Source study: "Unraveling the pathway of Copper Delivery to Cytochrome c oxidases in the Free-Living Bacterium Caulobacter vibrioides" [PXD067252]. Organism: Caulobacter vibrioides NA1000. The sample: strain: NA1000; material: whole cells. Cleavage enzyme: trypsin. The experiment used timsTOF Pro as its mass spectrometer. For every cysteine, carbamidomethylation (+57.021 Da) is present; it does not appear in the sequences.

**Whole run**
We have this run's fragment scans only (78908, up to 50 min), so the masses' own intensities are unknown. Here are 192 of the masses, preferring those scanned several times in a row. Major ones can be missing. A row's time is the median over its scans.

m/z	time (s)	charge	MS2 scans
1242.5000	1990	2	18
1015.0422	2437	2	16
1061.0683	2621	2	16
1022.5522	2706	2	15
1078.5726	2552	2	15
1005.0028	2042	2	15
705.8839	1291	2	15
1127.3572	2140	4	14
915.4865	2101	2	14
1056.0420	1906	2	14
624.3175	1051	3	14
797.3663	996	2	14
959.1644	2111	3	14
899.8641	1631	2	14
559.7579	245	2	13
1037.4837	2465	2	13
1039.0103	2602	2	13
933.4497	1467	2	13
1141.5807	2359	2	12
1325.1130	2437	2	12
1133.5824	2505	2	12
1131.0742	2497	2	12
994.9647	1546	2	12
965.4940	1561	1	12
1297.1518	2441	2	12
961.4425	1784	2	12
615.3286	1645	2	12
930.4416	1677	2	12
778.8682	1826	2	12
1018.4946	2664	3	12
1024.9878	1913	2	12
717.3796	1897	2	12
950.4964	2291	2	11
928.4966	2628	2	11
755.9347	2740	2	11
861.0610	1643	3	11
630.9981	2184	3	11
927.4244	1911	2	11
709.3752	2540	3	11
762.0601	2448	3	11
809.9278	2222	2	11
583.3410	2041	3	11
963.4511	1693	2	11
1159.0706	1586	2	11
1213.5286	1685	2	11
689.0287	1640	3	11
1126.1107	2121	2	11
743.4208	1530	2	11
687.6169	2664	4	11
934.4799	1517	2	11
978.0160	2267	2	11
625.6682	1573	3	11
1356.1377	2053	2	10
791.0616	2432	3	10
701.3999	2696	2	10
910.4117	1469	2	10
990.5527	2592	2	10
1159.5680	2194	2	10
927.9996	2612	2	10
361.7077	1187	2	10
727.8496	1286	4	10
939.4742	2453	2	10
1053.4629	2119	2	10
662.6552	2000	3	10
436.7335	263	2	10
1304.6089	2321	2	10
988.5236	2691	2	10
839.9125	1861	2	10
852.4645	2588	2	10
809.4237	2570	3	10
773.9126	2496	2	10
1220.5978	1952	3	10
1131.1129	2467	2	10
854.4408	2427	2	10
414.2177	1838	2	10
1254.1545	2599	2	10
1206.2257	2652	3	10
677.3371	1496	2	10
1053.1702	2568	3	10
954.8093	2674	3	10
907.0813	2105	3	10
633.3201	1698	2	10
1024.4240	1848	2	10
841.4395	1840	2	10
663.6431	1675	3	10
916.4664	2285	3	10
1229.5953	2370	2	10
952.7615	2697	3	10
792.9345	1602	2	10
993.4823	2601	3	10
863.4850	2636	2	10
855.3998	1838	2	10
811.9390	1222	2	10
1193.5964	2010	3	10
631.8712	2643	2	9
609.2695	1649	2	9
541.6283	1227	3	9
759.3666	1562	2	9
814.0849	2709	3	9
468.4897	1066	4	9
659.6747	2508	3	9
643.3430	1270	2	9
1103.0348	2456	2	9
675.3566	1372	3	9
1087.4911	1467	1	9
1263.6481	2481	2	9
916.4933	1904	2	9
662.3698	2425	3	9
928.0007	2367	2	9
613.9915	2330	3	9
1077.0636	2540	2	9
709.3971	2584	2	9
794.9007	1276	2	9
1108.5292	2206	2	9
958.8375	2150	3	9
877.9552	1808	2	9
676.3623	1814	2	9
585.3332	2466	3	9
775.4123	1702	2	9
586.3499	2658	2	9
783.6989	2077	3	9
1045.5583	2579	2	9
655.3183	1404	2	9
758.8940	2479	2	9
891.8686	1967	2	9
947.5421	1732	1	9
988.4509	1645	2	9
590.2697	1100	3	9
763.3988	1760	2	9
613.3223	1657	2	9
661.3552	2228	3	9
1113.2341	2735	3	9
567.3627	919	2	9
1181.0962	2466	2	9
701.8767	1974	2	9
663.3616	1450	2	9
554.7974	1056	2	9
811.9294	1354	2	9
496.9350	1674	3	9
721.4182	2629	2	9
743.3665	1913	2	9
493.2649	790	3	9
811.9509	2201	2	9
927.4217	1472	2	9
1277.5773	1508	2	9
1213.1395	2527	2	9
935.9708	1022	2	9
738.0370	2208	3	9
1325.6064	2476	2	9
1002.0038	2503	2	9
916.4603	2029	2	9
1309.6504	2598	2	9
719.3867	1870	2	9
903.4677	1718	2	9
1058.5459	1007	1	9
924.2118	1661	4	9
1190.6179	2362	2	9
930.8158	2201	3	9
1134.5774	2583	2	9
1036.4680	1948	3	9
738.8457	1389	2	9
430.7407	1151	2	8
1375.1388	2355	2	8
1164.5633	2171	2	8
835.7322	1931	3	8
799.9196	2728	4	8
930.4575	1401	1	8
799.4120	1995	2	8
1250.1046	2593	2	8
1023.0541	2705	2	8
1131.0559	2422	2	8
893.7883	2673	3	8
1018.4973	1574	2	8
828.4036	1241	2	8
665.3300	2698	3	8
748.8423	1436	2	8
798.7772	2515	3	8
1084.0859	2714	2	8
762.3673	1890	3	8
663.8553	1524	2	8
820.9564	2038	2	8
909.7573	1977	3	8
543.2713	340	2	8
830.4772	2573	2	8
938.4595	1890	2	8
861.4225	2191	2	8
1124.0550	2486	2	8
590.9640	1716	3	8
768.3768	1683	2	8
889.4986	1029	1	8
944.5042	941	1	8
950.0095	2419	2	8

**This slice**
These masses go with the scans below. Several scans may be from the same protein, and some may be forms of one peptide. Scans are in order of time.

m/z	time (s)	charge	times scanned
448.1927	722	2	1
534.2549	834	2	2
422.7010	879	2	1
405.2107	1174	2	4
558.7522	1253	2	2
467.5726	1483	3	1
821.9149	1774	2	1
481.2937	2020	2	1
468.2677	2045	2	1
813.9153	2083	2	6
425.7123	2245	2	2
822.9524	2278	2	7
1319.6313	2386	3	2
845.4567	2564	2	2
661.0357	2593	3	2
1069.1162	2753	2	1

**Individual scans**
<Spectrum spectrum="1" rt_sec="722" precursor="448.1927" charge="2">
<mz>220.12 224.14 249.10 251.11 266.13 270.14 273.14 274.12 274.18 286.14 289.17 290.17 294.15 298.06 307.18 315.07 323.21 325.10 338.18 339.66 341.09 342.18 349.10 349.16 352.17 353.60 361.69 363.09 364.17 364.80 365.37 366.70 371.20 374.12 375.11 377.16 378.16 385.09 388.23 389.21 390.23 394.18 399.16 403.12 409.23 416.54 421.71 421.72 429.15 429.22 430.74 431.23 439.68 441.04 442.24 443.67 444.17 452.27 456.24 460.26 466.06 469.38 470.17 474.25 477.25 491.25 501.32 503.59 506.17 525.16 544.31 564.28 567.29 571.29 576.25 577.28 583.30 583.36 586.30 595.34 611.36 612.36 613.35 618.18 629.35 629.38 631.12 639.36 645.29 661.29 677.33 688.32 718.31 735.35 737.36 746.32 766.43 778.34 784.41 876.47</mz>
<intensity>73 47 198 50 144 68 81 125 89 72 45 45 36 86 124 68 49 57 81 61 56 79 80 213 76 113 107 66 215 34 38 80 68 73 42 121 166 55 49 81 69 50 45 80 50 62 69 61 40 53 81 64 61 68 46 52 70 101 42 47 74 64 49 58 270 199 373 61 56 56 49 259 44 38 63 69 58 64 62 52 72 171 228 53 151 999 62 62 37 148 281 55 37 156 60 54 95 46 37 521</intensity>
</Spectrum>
Match: CGNSLCGK
Chance of being right: 90%
Fragment annotation:
  315.07 b3-NH3+
  339.66 y6++
  364.17 y3+
  439.68 parent-NH3++
  477.25 y4+
  564.28 y5+
  735.35 y7+

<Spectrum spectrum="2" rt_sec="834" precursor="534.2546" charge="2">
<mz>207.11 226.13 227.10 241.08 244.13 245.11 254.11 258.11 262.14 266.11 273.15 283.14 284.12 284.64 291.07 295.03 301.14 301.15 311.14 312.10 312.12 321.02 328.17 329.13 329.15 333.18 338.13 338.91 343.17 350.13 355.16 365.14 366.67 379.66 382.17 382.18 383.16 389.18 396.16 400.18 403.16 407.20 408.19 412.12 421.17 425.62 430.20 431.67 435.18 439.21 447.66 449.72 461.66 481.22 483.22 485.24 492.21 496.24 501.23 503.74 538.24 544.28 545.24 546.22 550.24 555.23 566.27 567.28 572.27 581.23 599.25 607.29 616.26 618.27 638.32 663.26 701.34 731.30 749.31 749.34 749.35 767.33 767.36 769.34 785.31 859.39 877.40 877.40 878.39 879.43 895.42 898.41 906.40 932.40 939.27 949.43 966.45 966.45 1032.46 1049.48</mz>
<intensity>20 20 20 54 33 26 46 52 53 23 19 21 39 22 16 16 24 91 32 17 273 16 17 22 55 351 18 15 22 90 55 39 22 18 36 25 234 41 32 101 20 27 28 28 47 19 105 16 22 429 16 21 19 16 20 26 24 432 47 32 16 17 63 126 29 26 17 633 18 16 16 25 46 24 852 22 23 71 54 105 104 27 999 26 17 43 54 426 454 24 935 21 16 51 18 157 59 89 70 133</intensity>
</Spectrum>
Match: TAQEAAYADK
Chance of being right: 99%
Fragment annotation:
  244.13 y2-H2O+
  245.11 y2-NH3+
  258.11 int QE
  262.14 y2+
  273.15 a3+
  283.14 b3-H2O+
  284.12 b3-NH3+
  301.15 b3+
  333.18 y3+
  350.13 int YAD
  400.18 int AQEA
  421.17 int AYAD
  430.20 b4+
  439.21 y8-H2O++
  483.22 b5-H2O+
  496.24 y4+
  501.23 b5+
  567.28 y5+
  572.27 b6+
  638.32 y6+
  749.34 y7-H2O+
  767.36 y7+
  877.40 y8-H2O+
  878.39 y8-NH3+
  895.42 y8+
  949.43 y9-NH3+
  966.45 y9+

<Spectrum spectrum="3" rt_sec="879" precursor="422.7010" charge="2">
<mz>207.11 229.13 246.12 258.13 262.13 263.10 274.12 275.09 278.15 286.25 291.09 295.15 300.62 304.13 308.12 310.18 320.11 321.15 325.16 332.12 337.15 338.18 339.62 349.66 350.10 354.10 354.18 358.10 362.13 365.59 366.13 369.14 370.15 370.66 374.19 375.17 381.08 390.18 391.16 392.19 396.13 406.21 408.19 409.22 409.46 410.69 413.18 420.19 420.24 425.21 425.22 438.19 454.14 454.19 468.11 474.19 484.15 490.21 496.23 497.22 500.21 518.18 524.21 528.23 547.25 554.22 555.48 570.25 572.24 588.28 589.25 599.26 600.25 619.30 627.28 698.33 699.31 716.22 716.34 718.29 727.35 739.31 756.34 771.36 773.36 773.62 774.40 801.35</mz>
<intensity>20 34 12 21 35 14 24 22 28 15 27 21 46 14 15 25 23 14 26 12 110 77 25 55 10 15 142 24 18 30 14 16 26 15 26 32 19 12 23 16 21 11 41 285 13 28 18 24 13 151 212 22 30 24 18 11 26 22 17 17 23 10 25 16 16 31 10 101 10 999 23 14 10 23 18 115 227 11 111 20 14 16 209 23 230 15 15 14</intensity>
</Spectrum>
Match: no peptide assigned

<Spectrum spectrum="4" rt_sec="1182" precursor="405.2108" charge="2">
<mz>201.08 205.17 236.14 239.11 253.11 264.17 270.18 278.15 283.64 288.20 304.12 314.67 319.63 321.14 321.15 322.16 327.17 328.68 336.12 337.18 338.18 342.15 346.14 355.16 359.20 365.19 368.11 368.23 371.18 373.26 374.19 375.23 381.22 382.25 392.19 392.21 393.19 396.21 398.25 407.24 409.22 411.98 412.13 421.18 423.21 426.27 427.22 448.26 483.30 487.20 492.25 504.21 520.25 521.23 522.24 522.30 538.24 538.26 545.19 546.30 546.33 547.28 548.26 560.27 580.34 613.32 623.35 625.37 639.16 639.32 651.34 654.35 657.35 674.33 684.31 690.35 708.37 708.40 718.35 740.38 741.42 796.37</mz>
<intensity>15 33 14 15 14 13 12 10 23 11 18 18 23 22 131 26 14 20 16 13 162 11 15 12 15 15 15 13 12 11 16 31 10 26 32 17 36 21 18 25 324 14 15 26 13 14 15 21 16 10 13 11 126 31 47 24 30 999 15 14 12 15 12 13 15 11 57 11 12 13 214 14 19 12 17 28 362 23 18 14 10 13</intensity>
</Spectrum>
Match: TGIEAYR
Chance of being right: 99%
Fragment annotation:
  321.15 y2-NH3+
  338.18 y2+
  392.19 y3-NH3+
  409.22 y3+
  520.25 y4-H2O+
  521.23 y4-NH3+
  538.26 y4+
  651.34 y5+
  690.35 y6-H2O+
  708.37 y6+

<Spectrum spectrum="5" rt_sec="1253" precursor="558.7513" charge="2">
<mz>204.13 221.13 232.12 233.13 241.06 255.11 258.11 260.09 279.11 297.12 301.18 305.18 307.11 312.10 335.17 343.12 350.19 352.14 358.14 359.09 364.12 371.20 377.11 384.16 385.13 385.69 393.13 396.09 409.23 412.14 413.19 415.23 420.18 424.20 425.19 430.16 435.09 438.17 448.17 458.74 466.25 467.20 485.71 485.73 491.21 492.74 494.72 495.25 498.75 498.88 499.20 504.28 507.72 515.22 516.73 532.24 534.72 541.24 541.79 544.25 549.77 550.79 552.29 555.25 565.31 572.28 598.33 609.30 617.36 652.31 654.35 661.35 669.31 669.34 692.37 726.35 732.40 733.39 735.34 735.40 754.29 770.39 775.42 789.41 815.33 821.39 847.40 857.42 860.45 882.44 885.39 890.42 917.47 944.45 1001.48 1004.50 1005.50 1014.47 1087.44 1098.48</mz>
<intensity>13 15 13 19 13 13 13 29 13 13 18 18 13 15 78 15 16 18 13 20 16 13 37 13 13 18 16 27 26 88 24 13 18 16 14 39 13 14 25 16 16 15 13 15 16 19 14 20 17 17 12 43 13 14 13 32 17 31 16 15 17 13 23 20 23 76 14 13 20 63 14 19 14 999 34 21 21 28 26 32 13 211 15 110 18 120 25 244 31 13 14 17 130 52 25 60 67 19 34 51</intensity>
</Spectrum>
Match: no reliable match
Several fragments fit a peptide of similar m/z: LSGAGDLAQTGK/2 at m/z 559.30, with y2+ 204.13, y3+ 305.18, y6+ 617.36, y8+ 789.41, y9+ 860.45, y10+ 917.47, y11+ 1004.50

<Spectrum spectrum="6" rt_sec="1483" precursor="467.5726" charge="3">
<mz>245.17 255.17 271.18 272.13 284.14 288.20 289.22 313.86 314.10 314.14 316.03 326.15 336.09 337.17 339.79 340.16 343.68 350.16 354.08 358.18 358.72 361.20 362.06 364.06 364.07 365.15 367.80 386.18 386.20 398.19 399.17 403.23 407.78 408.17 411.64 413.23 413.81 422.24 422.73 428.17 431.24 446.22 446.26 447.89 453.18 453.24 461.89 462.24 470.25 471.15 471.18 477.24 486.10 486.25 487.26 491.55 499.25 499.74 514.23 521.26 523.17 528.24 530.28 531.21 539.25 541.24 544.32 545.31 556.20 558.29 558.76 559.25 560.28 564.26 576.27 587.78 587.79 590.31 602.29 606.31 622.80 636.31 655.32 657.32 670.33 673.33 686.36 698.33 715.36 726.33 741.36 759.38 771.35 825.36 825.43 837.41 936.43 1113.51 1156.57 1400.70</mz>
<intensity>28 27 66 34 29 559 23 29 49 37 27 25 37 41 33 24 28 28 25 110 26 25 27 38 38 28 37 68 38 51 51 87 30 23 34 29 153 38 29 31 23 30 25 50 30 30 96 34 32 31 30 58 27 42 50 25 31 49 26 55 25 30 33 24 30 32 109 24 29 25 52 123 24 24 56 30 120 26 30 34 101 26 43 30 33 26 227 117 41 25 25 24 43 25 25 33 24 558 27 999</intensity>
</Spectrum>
Match: ARDTDRPWDLR
Chance of being right: 90%
Fragment annotation:
  271.18 y2-NH3+
  288.20 y2+
  326.15 b3-NH3+
  343.68 y5++
  358.18 b6++
  386.20 y3-NH3+
  398.19 b7-NH3++
  399.17 int PWD
  403.23 y3+
  413.23 y6-NH3++
  461.89 parent-NH3+++
  470.25 y7-H2O++
  499.74 b8++
  521.26 y8-NH3++
  541.24 b5-H2O+
  559.25 b5+
  686.36 y5+
  698.33 b6-NH3+
  715.36 b6+
  825.43 y6-NH3+
  1113.51 b9+
  1400.70 parent+

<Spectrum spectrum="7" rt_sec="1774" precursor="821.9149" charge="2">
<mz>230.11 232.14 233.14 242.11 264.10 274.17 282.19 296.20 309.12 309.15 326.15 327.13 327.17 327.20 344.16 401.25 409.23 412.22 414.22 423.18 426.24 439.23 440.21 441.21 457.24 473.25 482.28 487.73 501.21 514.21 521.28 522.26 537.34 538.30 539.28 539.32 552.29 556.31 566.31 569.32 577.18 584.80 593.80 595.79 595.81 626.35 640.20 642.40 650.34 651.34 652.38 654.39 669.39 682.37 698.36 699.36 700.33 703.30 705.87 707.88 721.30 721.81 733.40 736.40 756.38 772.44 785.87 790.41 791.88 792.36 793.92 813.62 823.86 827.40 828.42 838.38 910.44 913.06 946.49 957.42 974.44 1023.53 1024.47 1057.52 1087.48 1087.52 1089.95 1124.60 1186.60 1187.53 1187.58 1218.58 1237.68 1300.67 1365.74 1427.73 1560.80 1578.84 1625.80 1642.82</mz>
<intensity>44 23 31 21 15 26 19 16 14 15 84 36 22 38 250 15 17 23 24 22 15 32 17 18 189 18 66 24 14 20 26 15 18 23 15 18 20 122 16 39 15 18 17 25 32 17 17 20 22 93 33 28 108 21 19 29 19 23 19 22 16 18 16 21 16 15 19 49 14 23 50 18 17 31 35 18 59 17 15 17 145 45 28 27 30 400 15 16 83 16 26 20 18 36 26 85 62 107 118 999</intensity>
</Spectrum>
Match: NTQLVLM[+15.9949]EESHLGR
Chance of being right: 99%
Fragment annotation:
  232.14 y2+
  326.15 b3-H2O+
  327.13 b3-NH3+
  344.16 b3+
  439.23 b4-H2O+
  440.21 b4-NH3+
  457.24 b4+
  482.28 y4+
  487.73 y8++
  538.30 b5-H2O+
  539.28 b5-NH3+
  552.29 y5-NH3+
  556.31 b5+
  569.32 y5+
  584.80 y10-H2O++
  593.80 y10++
  650.34 y11++
  669.39 b6+
  698.36 y6+
  705.87 y12-NH3++
  756.38 y13-NH3++
  827.40 y7+
  910.44 y8-CH4SO+
  957.42 y8-NH3+
  974.44 y8+
  1023.53 y9-CH4SO+
  1087.52 y9+
  1186.60 y10+
  1427.73 y12+
  1642.82 parent+

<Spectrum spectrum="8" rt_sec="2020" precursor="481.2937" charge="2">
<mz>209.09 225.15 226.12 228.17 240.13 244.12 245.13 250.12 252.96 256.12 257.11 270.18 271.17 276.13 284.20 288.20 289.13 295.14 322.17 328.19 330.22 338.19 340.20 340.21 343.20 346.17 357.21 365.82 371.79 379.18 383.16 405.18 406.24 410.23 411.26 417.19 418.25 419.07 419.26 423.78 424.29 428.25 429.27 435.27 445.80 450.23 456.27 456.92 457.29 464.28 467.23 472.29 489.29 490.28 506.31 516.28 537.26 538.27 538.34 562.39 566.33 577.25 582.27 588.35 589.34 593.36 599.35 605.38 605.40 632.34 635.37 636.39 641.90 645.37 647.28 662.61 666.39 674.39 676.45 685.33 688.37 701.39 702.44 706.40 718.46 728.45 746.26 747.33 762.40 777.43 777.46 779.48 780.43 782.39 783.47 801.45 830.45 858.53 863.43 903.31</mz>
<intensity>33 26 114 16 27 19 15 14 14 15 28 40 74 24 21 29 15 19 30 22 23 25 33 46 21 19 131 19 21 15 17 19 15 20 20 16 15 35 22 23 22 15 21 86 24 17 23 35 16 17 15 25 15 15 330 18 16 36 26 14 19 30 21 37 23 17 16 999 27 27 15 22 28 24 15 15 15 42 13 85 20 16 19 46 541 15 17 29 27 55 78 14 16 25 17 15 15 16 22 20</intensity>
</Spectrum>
Match: DKIVAFLR
Chance of being right: 99%
Fragment annotation:
  226.12 b2-H2O+
  271.17 y2-NH3+
  288.20 y2+
  357.21 b3+
  418.25 y3-NH3+
  423.78 y7++
  435.27 y3+
  456.27 b4+
  472.29 parent-H2O++
  489.29 y4-NH3+
  506.31 y4+
  588.35 y5-NH3+
  605.38 y5+
  674.39 b6+
  718.46 y6+

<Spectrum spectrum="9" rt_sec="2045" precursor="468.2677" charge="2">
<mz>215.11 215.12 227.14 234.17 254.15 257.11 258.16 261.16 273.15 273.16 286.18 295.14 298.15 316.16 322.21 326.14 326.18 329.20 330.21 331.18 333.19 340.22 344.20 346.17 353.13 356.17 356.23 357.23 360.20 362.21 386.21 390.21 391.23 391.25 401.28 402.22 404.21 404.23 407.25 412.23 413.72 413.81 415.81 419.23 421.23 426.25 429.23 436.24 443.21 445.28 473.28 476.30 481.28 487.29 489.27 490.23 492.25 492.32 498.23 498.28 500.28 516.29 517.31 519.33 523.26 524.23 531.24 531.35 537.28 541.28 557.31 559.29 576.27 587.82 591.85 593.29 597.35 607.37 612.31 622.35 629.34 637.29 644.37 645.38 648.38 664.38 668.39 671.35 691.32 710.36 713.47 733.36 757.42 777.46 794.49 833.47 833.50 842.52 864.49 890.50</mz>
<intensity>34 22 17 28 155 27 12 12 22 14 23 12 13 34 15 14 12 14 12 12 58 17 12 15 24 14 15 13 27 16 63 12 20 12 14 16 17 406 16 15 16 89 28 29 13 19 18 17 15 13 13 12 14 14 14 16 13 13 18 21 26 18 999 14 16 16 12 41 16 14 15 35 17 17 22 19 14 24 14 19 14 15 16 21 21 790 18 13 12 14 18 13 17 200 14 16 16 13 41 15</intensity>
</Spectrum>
Match: ASLFLATGR
Chance of being right: 99%
Fragment annotation:
  215.11 y2-NH3+
  254.15 b3-H2O+
  261.16 int LF
  286.18 int LAT
  316.16 y3-NH3+
  333.19 y3+
  386.21 y4-H2O+
  391.23 a4+
  404.23 y4+
  419.23 b4+
  445.28 int LFLA
  500.28 y5-NH3+
  517.31 y5+
  664.38 y6+
  777.46 y7+
  864.49 y8+

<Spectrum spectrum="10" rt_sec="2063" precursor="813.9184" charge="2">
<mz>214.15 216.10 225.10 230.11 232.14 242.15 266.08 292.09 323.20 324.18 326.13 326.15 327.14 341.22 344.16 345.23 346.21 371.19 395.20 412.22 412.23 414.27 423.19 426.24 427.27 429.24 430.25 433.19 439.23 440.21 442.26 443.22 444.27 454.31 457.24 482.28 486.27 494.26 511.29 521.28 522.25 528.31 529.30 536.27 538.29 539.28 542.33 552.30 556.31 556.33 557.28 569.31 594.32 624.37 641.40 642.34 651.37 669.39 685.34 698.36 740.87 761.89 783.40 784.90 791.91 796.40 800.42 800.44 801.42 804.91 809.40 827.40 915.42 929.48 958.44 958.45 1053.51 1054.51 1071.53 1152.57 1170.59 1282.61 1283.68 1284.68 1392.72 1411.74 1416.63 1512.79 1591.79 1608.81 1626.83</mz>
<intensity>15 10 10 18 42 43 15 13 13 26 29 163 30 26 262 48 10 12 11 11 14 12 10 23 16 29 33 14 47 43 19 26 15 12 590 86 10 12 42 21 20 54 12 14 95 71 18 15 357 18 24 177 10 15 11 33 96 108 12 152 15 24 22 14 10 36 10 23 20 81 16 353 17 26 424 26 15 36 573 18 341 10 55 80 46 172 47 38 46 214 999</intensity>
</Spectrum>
Compared with scan 7, the neutral mass is about 15.99 Da lighter. Recurring here: scan 7's b4+, b5+, b6+, y2+, y4+, y5+, y6+ and y7+. Moved by the same mass, divided by the ion's charge: scan 7's y8+ to 958.44, y9+ to 1071.53, y10+ to 1170.59, y11++ to 642.34, y12+ to 1411.74.
Match: NTQLVLMEESHLGR
Chance of being right: 99%
Fragment annotation:
  214.15 int QL-CO
  216.10 b2+
  225.10 int SH
  230.11 int TQ
  232.14 y2+
  242.15 int QL
  341.22 int QLV
  344.16 b3+
  345.23 y3+
  429.24 a4+
  439.23 b4-H2O+
  440.21 b4-NH3+
  442.26 int TQLV
  457.24 b4+
  482.28 y4+
  528.31 a5+
  536.27 y9++
  538.29 b5-H2O+
  539.28 b5-NH3+
  556.31 b5+
  569.31 y5+
  642.34 y11++
  669.39 b6+
  698.36 y6+
  783.40 b7-NH3+
  800.44 b7+
  804.91 parent-H2O++
  827.40 y7+
  929.48 b8+
  958.44 y8+
  1053.51 y9-H2O+
  1054.51 y9-NH3+
  1071.53 y9+
  1170.59 y10+
  1282.61 b11+
  1283.68 y11+
  1284.68 y11+ isotope
  1411.74 y12+
  1512.79 y13+
  1626.83 parent+

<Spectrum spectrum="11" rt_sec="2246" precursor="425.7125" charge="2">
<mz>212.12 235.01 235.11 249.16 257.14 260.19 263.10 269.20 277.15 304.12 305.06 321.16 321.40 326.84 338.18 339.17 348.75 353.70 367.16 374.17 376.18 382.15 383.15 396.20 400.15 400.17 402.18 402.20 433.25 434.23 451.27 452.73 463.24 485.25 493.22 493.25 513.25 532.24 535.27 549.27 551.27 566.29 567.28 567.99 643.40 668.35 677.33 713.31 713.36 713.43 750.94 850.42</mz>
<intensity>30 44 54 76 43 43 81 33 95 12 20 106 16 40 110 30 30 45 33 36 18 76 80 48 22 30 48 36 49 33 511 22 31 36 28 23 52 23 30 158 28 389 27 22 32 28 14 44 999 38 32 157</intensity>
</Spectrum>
Match: no peptide assigned

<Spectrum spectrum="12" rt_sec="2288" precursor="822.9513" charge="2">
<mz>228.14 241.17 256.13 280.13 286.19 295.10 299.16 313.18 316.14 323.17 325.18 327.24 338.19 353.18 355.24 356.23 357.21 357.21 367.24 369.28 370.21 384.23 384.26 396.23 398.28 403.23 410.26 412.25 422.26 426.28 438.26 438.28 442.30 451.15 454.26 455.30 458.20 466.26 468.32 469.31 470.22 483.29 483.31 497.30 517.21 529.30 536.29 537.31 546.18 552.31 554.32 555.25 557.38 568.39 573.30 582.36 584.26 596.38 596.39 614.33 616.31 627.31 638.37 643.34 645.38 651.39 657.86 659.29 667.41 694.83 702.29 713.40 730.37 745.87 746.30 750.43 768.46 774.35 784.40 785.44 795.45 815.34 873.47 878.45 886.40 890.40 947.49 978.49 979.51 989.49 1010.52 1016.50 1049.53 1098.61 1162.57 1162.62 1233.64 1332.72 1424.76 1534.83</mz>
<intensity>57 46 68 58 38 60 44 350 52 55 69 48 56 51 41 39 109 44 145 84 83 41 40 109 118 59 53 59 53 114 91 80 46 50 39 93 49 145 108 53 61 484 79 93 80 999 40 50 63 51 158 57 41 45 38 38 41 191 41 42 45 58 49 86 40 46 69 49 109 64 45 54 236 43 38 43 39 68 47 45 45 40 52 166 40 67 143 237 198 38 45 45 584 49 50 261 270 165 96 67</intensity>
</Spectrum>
Match: IAQVAIATFSNPN[+0.9840]GLK
Chance of being right: 90%
Fragment annotation:
  228.14 int QV
  313.18 b3+
  355.24 int VAIA
  357.21 int AIAT
  370.21 int AQVA
  412.25 b4+
  455.30 a5+
  466.26 b5-NH3+
  483.29 b5+
  529.30 y5+
  573.30 y11-NH3++
  596.38 b6+
  643.34 y6+
  657.86 y13-H2O++
  667.41 b7+
  730.37 y7+
  768.46 b8+
  978.49 y9+
  1049.53 y10+
  1098.61 b11-H2O+
  1162.62 y11+
  1233.64 y12+
  1332.72 y13+

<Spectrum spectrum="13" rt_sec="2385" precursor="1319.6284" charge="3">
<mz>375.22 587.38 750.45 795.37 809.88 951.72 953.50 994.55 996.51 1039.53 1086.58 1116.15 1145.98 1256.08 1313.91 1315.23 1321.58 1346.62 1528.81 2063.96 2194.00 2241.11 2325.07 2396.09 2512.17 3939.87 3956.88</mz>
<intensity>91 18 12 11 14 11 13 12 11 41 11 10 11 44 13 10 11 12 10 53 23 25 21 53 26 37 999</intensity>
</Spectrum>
Match: TNVVDSATNSHNYDVVYSSTGIANPVSGNNEYLVDIK
Chance of being right: 60%
Next best: something else 40%
Fragment annotation:
  375.22 y3+
  587.38 y5+
  1039.53 y20++
  2241.11 y21+
  2325.07 b22+
  2396.09 b23+
  3956.88 parent+

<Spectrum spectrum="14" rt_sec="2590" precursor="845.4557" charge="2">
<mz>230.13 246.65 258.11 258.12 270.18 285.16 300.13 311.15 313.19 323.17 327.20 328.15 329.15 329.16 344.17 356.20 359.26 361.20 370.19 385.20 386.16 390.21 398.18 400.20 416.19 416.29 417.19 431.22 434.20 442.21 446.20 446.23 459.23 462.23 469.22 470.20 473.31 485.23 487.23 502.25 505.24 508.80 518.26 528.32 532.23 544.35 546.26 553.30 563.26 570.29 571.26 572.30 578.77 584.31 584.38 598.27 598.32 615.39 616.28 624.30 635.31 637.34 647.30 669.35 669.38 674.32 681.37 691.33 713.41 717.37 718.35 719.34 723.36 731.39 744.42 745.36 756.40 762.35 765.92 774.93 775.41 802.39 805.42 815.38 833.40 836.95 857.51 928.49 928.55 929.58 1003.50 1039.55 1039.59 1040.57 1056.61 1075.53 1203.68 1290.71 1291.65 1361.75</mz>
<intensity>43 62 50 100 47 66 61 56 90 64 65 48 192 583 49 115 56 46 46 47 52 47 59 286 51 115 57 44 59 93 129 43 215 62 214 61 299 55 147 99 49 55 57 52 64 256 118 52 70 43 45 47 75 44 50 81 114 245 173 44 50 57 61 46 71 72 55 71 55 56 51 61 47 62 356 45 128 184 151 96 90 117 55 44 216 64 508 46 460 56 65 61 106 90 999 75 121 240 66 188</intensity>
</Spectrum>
Match: AAWASFQAIEAAGGVIK
Chance of being right: 99%
Fragment annotation:
  230.13 int AW-CO
  258.12 int AW
  270.18 int GVI
  285.16 int AGGV
  311.15 b3-H2O+
  313.19 int QAI
  329.16 b3+
  359.26 y3+
  400.20 b4+
  416.29 y4+
  469.22 b5-H2O+
  473.31 y5+
  487.23 b5+
  544.35 y6+
  615.39 y7+
  616.28 b6-H2O+
  637.34 y13-NH3++
  681.37 y14++
  744.42 y8+
  762.35 b7+
  815.38 b8-H2O+
  833.40 b8+
  836.95 parent-NH3++
  857.51 y9+
  928.55 y10+
  1039.59 y11-NH3+
  1056.61 y11+
  1075.53 b10+
  1203.68 y12+
  1290.71 y13+
  1361.75 y14+

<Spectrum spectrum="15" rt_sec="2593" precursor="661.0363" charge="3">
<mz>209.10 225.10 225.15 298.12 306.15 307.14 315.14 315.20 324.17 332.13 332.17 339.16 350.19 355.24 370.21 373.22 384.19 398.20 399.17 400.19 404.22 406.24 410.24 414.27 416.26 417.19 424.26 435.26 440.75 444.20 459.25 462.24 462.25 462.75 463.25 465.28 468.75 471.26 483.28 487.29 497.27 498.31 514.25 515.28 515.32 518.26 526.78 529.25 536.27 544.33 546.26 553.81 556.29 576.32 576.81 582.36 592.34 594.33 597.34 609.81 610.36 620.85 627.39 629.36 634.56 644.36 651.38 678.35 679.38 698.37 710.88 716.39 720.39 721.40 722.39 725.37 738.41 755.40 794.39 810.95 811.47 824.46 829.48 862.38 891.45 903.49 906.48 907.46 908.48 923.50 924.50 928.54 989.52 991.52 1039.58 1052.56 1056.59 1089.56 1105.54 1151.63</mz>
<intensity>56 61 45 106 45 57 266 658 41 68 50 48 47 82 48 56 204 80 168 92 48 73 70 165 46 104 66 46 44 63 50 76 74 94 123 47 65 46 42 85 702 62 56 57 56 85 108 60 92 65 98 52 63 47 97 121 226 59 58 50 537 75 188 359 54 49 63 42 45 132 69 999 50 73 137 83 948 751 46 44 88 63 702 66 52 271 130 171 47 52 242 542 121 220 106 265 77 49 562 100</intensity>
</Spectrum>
Match: unidentified
Several fragments fit a peptide of similar m/z: SPAQILQWQVLSNTVPAK/3 at m/z 660.70, with y3+ 315.20, b4+ 384.19, b5+ 497.27, y5+ 515.32, b6+ 610.36, y6+ 629.36, y7+ 716.39, b7+ 738.41, y8+ 829.48, b8+ 924.50, y9+ 928.54, b9+ 1052.56, b10+ 1151.63

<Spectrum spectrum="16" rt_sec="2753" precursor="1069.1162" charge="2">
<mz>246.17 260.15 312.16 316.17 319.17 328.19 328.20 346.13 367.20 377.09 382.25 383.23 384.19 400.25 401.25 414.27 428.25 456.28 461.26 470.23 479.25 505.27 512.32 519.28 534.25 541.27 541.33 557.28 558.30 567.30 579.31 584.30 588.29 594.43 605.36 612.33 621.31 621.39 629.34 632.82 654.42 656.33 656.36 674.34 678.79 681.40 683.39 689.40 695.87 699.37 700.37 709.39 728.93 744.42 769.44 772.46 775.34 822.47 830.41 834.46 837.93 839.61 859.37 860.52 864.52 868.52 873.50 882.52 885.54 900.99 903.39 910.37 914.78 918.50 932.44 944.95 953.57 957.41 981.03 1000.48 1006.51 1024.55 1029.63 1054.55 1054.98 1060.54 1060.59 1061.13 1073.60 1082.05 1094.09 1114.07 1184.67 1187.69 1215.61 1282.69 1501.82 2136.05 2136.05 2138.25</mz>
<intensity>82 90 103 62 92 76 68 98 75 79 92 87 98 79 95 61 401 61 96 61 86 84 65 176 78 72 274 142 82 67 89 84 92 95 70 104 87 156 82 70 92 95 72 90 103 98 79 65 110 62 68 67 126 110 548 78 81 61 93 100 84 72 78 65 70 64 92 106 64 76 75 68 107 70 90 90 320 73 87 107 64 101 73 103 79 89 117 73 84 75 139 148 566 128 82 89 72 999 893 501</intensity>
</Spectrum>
Match: ALSGVLLDLAPVALDAGFLGPK
Chance of being right: 90%
Fragment annotation:
  400.25 a5+
  414.27 y4+
  428.25 b5+
  541.33 b6+
  654.42 b7+
  689.40 y7+
  769.44 b8+
  864.52 b9-H2O+
  882.52 b9+
  953.57 b10+
  1060.59 parent-NH3++
  1184.67 y12+

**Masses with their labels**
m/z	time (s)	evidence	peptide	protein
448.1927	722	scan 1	CGNSLCGK	SN-glycerol-3-phosphate transport ATP-binding protein (A0A0H3C8C3)
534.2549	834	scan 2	TAQEAAYADK	Methylmalonyl-CoA mutase beta subunit (A0A0H3C946)
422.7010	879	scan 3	unassigned	-
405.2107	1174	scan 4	TGIEAYR	NTF2 superfamily protein (A0A0H3C8T1)
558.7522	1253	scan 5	unassigned	-
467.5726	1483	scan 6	ARDTDRPWDLR	Methylmalonyl-CoA mutase beta subunit (A0A0H3C946)
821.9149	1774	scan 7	NTQLVLM[+15.9949]EESHLGR	Methylmalonyl-CoA mutase beta subunit (A0A0H3C946)
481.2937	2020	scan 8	DKIVAFLR	S-adenosylmethionine-dependent methyltransferase (A0A0H3CDB0)
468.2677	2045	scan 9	ASLFLATGR	Methylmalonyl-CoA mutase beta subunit (A0A0H3C946)
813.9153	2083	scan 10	NTQLVLMEESHLGR	Methylmalonyl-CoA mutase beta subunit (A0A0H3C946)
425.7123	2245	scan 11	unassigned	-
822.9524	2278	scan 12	IAQVAIATFSNPN[+0.9840]GLK	flgE
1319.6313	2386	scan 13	TNVVDSATNSHNYDVVYSSTGIANPVSGNNEYLVDIK (uncertain)	flgE, if the peptide is right
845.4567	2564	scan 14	AAWASFQAIEAAGGVIK	Methylmalonyl-CoA mutase beta subunit (A0A0H3C946)
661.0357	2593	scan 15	unassigned	-
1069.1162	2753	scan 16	ALSGVLLDLAPVALDAGFLGPK	Methylmalonyl-CoA mutase beta subunit (A0A0H3C946)

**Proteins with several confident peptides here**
- Scans 2, 6, 7, 9, 10, 14 and 16: 6 peptides of Methylmalonyl-CoA mutase beta subunit (CCNA_02458, A0A0H3C946). These scans cover residues 65-75, 124-145, 203-211, 349-362, 383-399 and 415-424 of its 483 residues.